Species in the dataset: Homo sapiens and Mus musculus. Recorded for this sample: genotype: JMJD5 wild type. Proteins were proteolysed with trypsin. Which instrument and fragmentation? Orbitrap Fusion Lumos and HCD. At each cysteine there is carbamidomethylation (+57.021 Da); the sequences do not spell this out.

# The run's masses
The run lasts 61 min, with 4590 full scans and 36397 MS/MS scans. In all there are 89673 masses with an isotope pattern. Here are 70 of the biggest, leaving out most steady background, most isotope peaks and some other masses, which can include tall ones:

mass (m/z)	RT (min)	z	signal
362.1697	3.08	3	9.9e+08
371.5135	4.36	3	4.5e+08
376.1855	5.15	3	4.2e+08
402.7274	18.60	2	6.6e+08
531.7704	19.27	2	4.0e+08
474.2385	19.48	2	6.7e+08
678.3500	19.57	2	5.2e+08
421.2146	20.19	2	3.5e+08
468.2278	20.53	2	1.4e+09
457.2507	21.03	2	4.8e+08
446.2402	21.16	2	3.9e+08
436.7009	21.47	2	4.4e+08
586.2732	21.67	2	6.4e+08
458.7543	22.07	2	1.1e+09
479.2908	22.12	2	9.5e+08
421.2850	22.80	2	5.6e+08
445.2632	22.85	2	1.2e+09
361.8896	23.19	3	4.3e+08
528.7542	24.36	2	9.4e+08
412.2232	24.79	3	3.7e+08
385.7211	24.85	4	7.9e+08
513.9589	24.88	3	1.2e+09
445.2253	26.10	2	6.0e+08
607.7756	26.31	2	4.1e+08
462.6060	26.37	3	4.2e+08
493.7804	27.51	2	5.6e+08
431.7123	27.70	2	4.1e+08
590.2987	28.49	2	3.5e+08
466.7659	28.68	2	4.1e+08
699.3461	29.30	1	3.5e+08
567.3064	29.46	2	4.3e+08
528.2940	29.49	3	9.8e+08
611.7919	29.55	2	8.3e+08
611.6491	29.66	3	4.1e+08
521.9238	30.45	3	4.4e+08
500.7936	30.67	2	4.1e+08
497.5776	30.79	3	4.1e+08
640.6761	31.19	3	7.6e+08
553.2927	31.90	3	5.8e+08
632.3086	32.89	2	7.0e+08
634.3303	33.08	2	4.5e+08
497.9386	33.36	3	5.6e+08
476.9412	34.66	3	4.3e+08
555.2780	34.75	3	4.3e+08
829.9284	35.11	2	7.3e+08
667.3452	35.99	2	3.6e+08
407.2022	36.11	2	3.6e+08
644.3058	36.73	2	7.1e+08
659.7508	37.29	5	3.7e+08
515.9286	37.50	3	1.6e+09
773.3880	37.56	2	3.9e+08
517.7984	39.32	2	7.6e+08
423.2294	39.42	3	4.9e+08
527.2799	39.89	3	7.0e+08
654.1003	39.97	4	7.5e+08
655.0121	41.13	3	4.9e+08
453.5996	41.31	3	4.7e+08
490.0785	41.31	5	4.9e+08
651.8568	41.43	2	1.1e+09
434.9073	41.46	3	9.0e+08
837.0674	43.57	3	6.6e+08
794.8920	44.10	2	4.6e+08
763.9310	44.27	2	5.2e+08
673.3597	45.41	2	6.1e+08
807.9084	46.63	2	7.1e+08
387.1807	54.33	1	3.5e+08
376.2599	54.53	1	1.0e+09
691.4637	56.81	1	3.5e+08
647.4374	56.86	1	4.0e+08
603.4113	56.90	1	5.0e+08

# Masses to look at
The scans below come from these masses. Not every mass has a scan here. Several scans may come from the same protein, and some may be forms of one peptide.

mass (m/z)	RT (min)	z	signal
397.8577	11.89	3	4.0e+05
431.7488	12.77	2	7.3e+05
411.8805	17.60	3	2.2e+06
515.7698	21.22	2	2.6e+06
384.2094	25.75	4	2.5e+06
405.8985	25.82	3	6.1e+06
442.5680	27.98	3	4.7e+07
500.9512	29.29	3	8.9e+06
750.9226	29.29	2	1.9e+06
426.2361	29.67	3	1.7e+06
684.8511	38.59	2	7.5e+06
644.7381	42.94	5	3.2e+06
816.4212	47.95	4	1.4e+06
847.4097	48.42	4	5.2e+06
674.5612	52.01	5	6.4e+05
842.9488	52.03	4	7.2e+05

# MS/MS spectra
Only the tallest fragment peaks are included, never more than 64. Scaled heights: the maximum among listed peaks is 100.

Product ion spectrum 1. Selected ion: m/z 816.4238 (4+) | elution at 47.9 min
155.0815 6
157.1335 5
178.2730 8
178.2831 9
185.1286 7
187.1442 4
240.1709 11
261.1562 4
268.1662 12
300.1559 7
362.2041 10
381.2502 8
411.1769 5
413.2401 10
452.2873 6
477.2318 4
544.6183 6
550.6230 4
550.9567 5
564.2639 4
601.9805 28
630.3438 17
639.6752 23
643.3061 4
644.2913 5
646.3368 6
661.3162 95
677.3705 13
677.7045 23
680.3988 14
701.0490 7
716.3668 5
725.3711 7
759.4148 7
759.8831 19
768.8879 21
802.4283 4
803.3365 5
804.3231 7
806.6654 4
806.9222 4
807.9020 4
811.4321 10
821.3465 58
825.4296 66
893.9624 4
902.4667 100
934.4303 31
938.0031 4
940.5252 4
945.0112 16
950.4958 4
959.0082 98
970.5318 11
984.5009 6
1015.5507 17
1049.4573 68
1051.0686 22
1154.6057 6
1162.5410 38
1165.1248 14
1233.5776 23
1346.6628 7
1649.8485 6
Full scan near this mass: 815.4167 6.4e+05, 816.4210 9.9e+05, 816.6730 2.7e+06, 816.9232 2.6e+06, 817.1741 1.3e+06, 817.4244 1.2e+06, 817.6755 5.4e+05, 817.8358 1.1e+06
Possible identities: unknown

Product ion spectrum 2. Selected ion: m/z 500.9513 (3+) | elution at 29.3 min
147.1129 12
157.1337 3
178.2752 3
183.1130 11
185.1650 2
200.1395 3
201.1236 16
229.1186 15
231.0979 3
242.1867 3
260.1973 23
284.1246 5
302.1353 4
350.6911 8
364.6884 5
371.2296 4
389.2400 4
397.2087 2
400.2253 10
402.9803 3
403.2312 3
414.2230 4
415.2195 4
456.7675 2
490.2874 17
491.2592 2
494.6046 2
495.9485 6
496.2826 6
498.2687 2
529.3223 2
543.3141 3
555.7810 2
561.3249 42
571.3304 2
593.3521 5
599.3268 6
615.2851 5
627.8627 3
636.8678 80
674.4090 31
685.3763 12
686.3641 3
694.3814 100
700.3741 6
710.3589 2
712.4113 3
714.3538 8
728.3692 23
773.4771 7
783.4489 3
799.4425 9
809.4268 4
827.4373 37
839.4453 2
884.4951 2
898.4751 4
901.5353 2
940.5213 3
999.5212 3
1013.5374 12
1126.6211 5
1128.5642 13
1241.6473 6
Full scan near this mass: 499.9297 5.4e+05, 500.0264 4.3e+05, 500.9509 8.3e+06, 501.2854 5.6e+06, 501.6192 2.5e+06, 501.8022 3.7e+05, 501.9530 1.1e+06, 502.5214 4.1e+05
Possible identities: {"LDSQRGAVIATELK": "99%"}
Source protein: Eukaryotic translation initiation factor 3 subunit D (EIF3D, O15371)
Marked peaks:
  147.11 y1
  260.20 y2
  389.24 y3
  490.29 y4
  561.32 y5
  674.41 y6
  773.48 y7
  901.54 y9
  529.32 y10^2
  593.35 y11^2
  636.87 y12^2
  694.38 y13^2
  229.12 b2
  728.37 b7
  364.69 b7^2
  827.44 b8
  414.22 b8^2
  940.52 b9
  1241.65 b12
  242.19 y2-H2O
  371.23 y3-H2O
  543.31 y5-H2O
  627.86 y12-H2O^2
  685.38 y13-H2O^2
  710.36 b7-H2O
  809.43 b8-H2O
  201.12 a2
  700.37 a7
  799.44 a8
  231.10 int. TE
  284.12 int. ATE-H2O
  302.14 int. ATE
  415.22 int. IATE

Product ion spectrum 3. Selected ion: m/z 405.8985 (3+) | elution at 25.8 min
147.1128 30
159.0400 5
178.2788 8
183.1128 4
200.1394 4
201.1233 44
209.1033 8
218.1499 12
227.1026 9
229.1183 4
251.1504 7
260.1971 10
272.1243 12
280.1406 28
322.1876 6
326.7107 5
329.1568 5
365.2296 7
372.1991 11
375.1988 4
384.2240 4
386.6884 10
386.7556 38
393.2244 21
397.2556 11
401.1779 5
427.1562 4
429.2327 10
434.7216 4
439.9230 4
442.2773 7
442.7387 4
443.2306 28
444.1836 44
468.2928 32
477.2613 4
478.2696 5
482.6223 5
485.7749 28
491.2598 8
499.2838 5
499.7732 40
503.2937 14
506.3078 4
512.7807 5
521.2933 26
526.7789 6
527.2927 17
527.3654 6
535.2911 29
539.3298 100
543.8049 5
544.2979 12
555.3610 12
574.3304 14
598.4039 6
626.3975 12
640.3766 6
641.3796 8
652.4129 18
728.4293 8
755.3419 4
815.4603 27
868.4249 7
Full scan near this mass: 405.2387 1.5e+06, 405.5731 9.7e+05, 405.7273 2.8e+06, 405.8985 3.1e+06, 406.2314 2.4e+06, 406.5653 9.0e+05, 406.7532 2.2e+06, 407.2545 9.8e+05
Possible identities: {"[+43.0058]-ERDARTLLAK": "85%"}
Source protein: Nucleolin (NCL, P19338)
Marked peaks:
  147.11 y1
  218.15 y2
  386.76 y7^2
  329.16 b2
  444.18 b3
  386.69 b6^2
  443.23 b7^2
  499.77 b8^2
  535.29 b9^2
  200.14 y2-H2O
  201.12 y2-NH3
  427.16 b3-NH3
  755.34 b6-NH3
  868.42 b7-NH3
  434.72 b7-NH3^2
  491.26 b8-NH3^2
  526.78 b9-NH3^2
  442.28 int. ARTL

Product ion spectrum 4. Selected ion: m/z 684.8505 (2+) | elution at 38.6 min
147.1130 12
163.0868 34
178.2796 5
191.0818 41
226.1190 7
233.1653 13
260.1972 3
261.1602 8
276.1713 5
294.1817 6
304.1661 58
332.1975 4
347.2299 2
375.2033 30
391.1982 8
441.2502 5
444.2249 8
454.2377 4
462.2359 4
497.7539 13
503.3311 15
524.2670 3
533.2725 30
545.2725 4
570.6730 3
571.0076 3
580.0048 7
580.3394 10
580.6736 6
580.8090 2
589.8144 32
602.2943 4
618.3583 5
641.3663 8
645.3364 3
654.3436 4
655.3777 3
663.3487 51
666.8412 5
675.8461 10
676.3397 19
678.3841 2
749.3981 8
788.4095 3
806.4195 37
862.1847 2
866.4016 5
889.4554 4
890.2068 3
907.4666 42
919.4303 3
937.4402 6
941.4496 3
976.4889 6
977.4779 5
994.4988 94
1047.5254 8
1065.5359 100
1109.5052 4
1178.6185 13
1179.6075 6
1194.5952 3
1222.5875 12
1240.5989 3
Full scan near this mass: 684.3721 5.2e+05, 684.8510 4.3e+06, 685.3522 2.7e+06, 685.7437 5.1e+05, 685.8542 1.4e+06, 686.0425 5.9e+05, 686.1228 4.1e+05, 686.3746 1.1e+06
Possible identities: {"[+43.0058]-FIASTGMDRSLK": "90%"}
Source protein: Pre-mRNA-processing factor 19 (PRPF19, Q9UMS4)
Marked peaks:
  147.11 y1
  260.20 y2
  347.23 y3
  503.33 y4
  618.36 y5
  749.40 y6
  806.42 y7
  907.47 y8
  454.24 y8^2
  994.50 y9
  497.75 y9^2
  1065.54 y10
  533.27 y10^2
  1178.62 y11
  589.81 y11^2
  191.08 b1
  304.17 b2
  375.20 b3
  462.24 b4
  1109.51 b10
  1222.59 b11
  788.41 y7-H2O
  889.46 y8-H2O
  976.49 y9-H2O
  977.48 y9-NH3
  1047.53 y10-H2O
  524.27 y10-H2O^2
  580.81 y11-H2O^2
  444.22 b4-H2O
  545.27 b5-H2O
  602.29 b6-H2O
  163.09 a1
  276.17 a2
  1194.60 a11
  675.85 precursor-H2O^2
  676.34 precursor-NH3^2

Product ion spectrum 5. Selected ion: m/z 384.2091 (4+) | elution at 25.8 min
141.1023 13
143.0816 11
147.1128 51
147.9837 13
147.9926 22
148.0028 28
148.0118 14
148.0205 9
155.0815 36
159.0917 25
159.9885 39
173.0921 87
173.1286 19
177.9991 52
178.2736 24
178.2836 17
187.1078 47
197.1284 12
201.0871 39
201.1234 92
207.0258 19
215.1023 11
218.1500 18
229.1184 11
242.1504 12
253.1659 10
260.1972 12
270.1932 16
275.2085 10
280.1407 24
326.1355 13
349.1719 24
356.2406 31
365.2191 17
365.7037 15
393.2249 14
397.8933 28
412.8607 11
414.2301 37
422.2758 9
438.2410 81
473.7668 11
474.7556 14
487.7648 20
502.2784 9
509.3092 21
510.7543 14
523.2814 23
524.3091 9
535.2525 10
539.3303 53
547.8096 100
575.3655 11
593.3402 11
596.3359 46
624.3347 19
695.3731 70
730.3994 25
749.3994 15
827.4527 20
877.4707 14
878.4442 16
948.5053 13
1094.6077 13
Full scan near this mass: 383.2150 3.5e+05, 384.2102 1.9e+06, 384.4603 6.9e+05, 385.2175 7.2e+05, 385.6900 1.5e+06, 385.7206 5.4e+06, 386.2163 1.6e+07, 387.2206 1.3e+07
Possible identities: {"AEAAPPLRPEHFAK": "99%"}
Source protein: Calmodulin-regulated spectrin-associated protein 1 (CAMSAP1, Q5T5Y3)
Marked peaks:
  147.11 y1
  218.15 y2
  365.22 y3
  502.28 y4
  1094.61 y9
  547.81 y9^2
  596.34 y10^2
  397.89 y10^3
  201.09 b2
  201.12 y2-NH3
  173.09 a2
  593.34 int. PLRPE
  730.40 int. PLRPEH

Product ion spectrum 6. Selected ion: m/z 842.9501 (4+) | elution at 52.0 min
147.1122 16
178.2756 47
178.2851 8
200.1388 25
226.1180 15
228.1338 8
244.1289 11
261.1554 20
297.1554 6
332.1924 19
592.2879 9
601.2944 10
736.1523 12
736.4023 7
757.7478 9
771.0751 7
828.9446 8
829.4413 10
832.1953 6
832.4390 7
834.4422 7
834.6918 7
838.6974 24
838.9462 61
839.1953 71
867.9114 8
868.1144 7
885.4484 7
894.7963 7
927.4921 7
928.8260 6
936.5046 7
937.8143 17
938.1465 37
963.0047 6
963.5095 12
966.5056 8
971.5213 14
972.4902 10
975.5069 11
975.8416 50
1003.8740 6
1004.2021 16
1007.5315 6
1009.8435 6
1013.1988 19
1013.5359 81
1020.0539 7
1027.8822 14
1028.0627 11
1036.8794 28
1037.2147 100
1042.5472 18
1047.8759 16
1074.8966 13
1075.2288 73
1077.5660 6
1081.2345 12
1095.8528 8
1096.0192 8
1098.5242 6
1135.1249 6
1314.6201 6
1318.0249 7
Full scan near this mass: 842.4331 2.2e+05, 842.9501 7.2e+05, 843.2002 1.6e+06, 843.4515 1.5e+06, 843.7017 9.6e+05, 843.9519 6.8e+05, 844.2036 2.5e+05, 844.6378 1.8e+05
Possible identities: {"NLSDRLGESQTLLAAAVERERAATEELLANK": "90%"}
Source protein: TATA element modulatory factor (TMF1, P82094)
Marked peaks:
  147.11 y1
  261.16 y2
  332.19 y3
  971.52 y18^2
  1028.06 y19^2
  1135.12 y21^2
  1047.88 y29^3
  228.13 b2
  885.45 b8
  601.29 b11^2
  1077.57 b20^2
  894.80 b25^3
  937.81 b26^3
  975.51 b27^3
  1013.20 b28^3
  1036.88 b29^3
  1074.90 b30^3
  244.13 y2-NH3
  1042.55 y10-NH3
  927.49 y17-NH3^2
  963.00 y18-NH3^2
  297.16 b3-H2O
  592.29 b11-H2O^2
  200.14 a2
  838.70 precursor-NH3^4
  838.95 precursor-NH3^4 13C
  839.20 precursor-NH3^4 13C2
  938.15 b26^3 13C
  963.51 y18-NH3^2 13C
  1037.21 b29^3 13C

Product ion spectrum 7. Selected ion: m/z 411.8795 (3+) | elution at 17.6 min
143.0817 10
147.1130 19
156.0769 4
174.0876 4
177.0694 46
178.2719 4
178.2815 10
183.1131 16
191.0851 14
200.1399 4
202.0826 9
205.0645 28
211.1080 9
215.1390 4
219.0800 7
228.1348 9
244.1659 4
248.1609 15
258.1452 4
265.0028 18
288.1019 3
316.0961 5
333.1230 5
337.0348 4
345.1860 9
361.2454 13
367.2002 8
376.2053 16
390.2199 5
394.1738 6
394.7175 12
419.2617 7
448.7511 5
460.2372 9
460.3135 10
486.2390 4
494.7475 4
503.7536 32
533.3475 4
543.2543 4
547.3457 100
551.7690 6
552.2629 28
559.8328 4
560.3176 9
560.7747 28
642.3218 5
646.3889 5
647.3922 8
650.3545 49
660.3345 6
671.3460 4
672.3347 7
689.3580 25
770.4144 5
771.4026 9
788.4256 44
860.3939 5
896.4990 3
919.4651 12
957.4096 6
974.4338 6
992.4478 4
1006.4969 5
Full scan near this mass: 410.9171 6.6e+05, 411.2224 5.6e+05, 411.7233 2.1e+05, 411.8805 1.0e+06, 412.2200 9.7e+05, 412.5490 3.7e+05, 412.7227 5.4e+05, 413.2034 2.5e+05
Possible identities: {"LNSMVERQEK": "99%"}
Source protein: TATA element modulatory factor (TMF1, P82094)
Marked peaks:
  147.11 y1
  560.32 y4
  689.36 y5
  345.19 y5^2
  788.43 y6
  394.72 y6^2
  919.47 y7
  460.24 y7^2
  1006.50 y8
  503.75 y8^2
  560.77 y9^2
  228.13 b2
  258.15 y2-H2O
  671.35 y5-H2O
  672.33 y5-NH3
  770.41 y6-H2O
  771.40 y6-NH3
  494.75 y8-H2O^2
  551.77 y9-H2O^2
  552.26 y9-NH3^2
  211.11 b2-NH3
  200.14 a2
  333.12 int. NSM
  543.25 int. ERQE

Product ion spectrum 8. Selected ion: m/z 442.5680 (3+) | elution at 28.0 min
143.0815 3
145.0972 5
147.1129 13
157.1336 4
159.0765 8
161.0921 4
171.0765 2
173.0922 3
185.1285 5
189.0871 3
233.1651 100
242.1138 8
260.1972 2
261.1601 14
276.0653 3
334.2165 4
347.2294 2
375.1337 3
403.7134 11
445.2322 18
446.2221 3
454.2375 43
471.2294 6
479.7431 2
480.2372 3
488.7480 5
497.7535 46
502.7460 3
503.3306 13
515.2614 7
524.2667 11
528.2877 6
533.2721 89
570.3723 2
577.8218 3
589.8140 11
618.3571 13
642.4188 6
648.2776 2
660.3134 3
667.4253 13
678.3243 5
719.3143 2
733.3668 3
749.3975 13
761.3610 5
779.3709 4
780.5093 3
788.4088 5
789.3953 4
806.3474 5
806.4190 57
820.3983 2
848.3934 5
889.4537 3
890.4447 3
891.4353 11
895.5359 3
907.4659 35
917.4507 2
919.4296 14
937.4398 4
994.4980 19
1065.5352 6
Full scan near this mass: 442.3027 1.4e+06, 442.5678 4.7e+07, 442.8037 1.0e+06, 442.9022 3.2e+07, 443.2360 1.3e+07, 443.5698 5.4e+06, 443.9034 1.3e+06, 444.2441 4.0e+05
Against scan 4, the neutral mass is about 43.00 Da lighter. Recurring here: scan 4's y7, y8, y8^2, y9, y9^2, y10, y10^2 and y11^2. Moved by the same mass: that scan's b2 to 261.16.
Possible identities: {"FIASTGMDRSLK": "99%"}
Source protein: Pre-mRNA-processing factor 19 (PRPF19, Q9UMS4)
Marked peaks:
  147.11 y1
  260.20 y2
  347.23 y3
  503.33 y4
  618.36 y5
  749.40 y6
  806.42 y7
  403.71 y7^2
  907.47 y8
  454.24 y8^2
  994.50 y9
  497.75 y9^2
  1065.54 y10
  533.27 y10^2
  589.81 y11^2
  261.16 b2
  788.41 y7-H2O
  789.40 y7-NH3
  889.45 y8-H2O
  890.44 y8-NH3
  445.23 y8-H2O^2
  488.75 y9-H2O^2
  524.27 y10-H2O^2
  233.17 a2
  157.13 int. IA-CO
  159.08 int. AS
  161.09 int. ST-CO
  171.08 int. ST-H2O
  185.13 int. IA
  189.09 int. ST
Likely also present: TAVCDIPPRGLK (3+, m/z 442.91): b2 173.09, y5 570.37, y6 667.43, y7 780.51, y8 895.54

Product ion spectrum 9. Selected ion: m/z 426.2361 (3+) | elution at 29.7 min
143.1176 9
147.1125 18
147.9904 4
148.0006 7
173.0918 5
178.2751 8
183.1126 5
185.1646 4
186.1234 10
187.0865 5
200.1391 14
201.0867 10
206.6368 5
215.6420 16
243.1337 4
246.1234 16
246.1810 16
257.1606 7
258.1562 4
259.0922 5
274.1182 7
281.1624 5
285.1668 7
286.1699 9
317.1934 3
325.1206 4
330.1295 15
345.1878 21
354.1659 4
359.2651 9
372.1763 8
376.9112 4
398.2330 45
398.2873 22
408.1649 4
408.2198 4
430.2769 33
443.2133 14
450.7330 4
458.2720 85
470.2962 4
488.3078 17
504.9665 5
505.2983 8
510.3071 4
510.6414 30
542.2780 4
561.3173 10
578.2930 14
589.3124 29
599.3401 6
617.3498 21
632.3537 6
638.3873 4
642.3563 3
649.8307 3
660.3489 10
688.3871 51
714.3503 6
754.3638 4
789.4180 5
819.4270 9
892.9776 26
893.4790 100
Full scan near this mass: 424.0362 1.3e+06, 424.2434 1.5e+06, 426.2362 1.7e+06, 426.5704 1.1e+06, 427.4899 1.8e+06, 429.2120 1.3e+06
Possible identities: {"TRSIMAEELVK": "99%"}
Source protein: TATA element modulatory factor (TMF1, P82094)
Marked peaks:
  147.11 y1
  246.18 y2
  359.27 y3
  488.31 y4
  617.35 y5
  688.39 y6
  819.43 y7
  258.16 b2
  345.19 b3
  458.27 b4
  589.31 b5
  660.35 b6
  470.30 y4-H2O
  599.34 y5-H2O
  317.19 a3
  430.28 a4
  561.32 a5
  632.35 a6
  330.13 int. AEE
  354.17 int. EEL-H2O
  372.18 int. EEL
  443.21 int. AEEL

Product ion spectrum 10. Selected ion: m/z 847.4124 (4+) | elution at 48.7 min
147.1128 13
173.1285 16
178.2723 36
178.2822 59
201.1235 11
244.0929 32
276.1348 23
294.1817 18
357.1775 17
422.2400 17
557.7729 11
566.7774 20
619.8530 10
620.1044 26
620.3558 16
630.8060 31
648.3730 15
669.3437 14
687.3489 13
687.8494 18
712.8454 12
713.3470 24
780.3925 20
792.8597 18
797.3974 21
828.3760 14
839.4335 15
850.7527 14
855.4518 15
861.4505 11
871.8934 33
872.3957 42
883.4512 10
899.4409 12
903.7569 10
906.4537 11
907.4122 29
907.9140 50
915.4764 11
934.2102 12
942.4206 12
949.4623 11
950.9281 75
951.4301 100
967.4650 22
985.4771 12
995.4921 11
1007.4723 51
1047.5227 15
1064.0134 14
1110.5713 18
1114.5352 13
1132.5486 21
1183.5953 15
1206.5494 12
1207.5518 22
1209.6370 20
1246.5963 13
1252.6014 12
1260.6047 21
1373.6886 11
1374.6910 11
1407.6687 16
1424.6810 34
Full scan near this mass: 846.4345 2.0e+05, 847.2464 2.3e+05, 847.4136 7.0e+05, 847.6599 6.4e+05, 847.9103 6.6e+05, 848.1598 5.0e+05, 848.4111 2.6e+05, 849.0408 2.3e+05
Possible identities: {"SSLHLMQTSFQLLSASACPEYNRLDDFQK": "98%"}
Source protein: TATA element modulatory factor (TMF1, P82094)
Marked peaks:
  147.11 y1
  422.24 y3
  1424.68 y11
  712.85 y11^2
  792.86 y12^2
  828.38 y13^2
  871.89 y14^2
  907.41 y15^2
  950.93 y16^2
  1007.47 y17^2
  1064.01 y18^2
  669.34 b6
  797.40 b7
  985.48 b9
  1132.55 b10
  566.78 b10^2
  1260.60 b11
  630.81 b11^2
  1373.69 b12
  687.35 b12^2
  942.42 y16-NH3^2
  967.47 b9-H2O
  1114.54 b10-H2O
  557.77 b10-H2O^2
  173.13 int. SL-CO
  201.12 int. SL
  276.13 int. FQ
  687.85 b12^2 13C
  872.40 y14^2 13C
  907.91 y15^2 13C
  951.43 y16^2 13C
  1374.69 b12 13C

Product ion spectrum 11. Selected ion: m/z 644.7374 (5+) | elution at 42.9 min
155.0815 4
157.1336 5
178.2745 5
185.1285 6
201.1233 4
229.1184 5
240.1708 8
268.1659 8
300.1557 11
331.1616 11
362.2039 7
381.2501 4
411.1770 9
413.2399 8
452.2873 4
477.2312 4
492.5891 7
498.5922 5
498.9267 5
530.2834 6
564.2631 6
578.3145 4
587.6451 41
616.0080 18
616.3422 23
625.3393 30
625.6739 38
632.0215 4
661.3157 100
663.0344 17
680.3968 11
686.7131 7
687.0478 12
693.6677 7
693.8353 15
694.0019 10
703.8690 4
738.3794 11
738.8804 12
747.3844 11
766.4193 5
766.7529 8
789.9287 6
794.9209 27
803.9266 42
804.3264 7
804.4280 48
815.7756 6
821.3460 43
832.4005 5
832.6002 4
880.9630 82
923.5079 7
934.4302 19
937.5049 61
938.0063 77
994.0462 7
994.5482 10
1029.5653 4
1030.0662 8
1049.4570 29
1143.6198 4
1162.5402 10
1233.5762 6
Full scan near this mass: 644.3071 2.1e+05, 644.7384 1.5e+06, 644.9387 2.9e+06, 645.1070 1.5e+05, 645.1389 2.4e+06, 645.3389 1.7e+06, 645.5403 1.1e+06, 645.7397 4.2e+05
Possible identities: {"YRQVASHVGLHSASIPGILALDLCPSDTNK": "90%"}
Source protein: Pre-mRNA-processing factor 19 (PRPF19, Q9UMS4)
Marked peaks:
  362.20 y3
  477.23 y4
  564.26 y5
  661.32 y6
  331.16 y6^2
  821.35 y7
  411.18 y7^2
  934.43 y8
  1049.46 y9
  1162.54 y10
  1233.58 y11
  703.87 b13^2
  747.38 b14^2
  498.59 b14^3
  803.93 b15^2
  880.96 b17^2
  587.65 b17^3
  937.50 b18^2
  625.34 b18^3
  994.05 b19^2
  663.03 b19^3
  1029.57 b20^2
  686.71 b20^3
  1143.62 b22^2
  804.33 y7-NH3
  738.38 b14-H2O^2
  794.92 b15-H2O^2
  155.08 int. PG
  157.13 int. LA-CO
  185.13 int. LA
  201.12 int. SI
  229.12 int. LD
  268.17 int. IPG
  300.16 int. ALD
  381.25 int. IPGI
  413.24 int. LALD
  452.29 int. PGILA
  498.93 b14^3 13C
  625.67 b18^3 13C
  687.05 b20^3 13C
  738.88 b14-H2O^2 13C
  804.43 b15^2 13C
  938.01 b18^2 13C
  994.55 b19^2 13C
  1030.07 b20^2 13C

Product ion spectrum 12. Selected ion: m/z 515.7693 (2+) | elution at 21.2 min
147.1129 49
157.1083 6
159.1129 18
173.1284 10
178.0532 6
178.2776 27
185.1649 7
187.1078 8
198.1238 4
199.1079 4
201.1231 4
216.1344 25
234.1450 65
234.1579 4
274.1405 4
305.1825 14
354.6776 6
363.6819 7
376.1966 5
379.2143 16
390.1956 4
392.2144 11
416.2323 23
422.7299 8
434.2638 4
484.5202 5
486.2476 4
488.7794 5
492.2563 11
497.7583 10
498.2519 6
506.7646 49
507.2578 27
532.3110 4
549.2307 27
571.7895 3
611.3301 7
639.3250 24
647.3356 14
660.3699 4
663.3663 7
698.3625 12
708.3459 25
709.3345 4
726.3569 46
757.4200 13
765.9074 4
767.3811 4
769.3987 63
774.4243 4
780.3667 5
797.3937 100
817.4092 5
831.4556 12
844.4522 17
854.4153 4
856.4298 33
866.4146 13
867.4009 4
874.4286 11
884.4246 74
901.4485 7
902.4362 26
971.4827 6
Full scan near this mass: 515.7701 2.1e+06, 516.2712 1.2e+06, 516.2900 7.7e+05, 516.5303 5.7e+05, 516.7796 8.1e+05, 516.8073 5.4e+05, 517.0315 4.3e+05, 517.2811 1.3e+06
Possible identities: {"RFSTFSASK": "99%"}
Source protein: Calmodulin-regulated spectrin-associated protein 1 (CAMSAP1, Q5T5Y3)
Marked peaks:
  147.11 y1
  234.15 y2
  305.18 y3
  392.21 y4
  874.43 y8
  492.26 b4
  639.33 b5
  726.36 b6
  363.68 b6^2
  797.39 b7
  884.42 b8
  216.13 y2-H2O
  708.35 b6-H2O
  709.33 b6-NH3
  354.68 b6-H2O^2
  780.37 b7-NH3
  390.20 b7-H2O^2
  866.41 b8-H2O
  867.40 b8-NH3
  611.33 a5
  698.36 a6
  769.40 a7
  856.43 a8
  506.76 precursor-H2O^2
  507.26 precursor-NH3^2

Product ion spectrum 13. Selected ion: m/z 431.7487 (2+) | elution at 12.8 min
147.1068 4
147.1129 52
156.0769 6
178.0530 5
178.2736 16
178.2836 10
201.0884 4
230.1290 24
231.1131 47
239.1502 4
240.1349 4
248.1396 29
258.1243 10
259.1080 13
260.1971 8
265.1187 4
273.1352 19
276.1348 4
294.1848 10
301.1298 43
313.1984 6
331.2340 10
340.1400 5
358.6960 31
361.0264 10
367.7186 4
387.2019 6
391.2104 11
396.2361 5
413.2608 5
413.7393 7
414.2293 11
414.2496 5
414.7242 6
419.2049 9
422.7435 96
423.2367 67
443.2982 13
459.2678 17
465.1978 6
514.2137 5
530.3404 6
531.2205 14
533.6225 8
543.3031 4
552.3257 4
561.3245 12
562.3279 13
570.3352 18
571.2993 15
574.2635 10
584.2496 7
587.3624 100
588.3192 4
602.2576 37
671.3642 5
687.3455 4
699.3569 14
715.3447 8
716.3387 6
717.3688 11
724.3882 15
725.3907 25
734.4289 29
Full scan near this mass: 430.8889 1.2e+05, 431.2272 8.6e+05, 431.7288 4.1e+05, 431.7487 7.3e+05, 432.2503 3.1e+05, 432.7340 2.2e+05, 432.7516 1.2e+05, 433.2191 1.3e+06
Possible identities: {"QFGVRQK": "90%"}
Source protein: Eukaryotic translation initiation factor 3 subunit D (EIF3D, O15371)
Marked peaks:
  147.11 y1
  530.34 y4
  587.36 y5
  294.18 y5^2
  734.43 y6
  367.72 y6^2
  276.13 b2
  588.32 b5
  358.70 b6^2
  413.26 y3-H2O
  414.25 y3-NH3
  570.34 y5-NH3
  258.12 b2-H2O
  259.11 b2-NH3
  571.30 b5-NH3
  699.36 b6-NH3
  248.14 a2
  422.74 precursor-H2O^2
  423.24 precursor-NH3^2
  313.20 int. GVR
Likely also present: HYTEAIK (2+, m/z 431.23): y2 260.20, b2 301.13, y3 331.23, b4 531.22, y5 561.32, b5 602.26, b6 715.34, y6 724.39

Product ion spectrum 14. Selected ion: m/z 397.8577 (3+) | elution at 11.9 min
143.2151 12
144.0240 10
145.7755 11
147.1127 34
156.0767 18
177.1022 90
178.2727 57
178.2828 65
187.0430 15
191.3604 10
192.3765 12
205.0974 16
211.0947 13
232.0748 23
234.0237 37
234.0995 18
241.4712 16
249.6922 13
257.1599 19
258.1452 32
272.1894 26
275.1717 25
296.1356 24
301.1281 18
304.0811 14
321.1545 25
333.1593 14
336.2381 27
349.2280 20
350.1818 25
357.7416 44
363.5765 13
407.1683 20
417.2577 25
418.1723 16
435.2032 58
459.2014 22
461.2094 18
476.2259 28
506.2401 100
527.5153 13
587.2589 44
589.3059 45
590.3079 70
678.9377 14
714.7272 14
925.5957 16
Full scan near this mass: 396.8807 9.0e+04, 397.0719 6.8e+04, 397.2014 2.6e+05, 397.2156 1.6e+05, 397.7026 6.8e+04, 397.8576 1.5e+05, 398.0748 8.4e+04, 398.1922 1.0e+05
Possible identities: {"GTHYQVACQK": "99%"}
Source protein: DNA primase large subunit (PRIM2, P49643)
Marked peaks:
  147.11 y1
  275.17 y2
  435.20 y3
  506.24 y4
  296.14 b3
  459.20 b4
  587.26 b5
  257.16 y2-H2O
  258.15 y2-NH3
  418.17 y3-NH3

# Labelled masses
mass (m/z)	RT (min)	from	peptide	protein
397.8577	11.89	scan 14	GTHYQVACQK	PRIM2
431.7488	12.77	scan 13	QFGVRQK	EIF3D
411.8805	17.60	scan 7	LNSMVERQEK	TMF1
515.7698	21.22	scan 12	RFSTFSASK	CAMSAP1
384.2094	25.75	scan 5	AEAAPPLRPEHFAK	CAMSAP1
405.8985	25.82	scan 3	[+43.0058]-ERDARTLLAK	NCL
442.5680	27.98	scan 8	FIASTGMDRSLK	PRPF19
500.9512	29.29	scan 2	LDSQRGAVIATELK	EIF3D
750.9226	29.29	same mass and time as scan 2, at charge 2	LDSQRGAVIATELK	EIF3D
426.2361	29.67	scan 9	TRSIMAEELVK	TMF1
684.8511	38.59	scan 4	[+43.0058]-FIASTGMDRSLK	PRPF19
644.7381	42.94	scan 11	YRQVASHVGLHSASIPGILALDLCPSDTNK	PRPF19
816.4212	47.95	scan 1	unknown	-
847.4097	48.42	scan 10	SSLHLMQTSFQLLSASACPEYNRLDDFQK	TMF1
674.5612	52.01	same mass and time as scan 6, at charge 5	NLSDRLGESQTLLAAAVERERAATEELLANK	TMF1
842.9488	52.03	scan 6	NLSDRLGESQTLLAAAVERERAATEELLANK	TMF1

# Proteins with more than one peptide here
- Scans 2 and 13: 2 peptides of Eukaryotic translation initiation factor 3 subunit D (EIF3D, O15371). These scans cover residues 143-149 and 413-426 of its 548 residues.
- Scans 4, 8 and 11: 2 peptides of Pre-mRNA-processing factor 19 (PRPF19, Q9UMS4). These scans cover residues 207-236 and 489-500 of its 504 residues.
- Scans 5 and 12: 2 peptides of Calmodulin-regulated spectrin-associated protein 1 (CAMSAP1, Q5T5Y3). These scans cover residues 171-179 and 924-937 of its 1602 residues.
- Scans 6, 7, 9 and 10: 4 peptides of TATA element modulatory factor (TMF1, P82094). These scans cover residues 284-312, 628-637, 795-825 and 1013-1023 of its 1093 residues.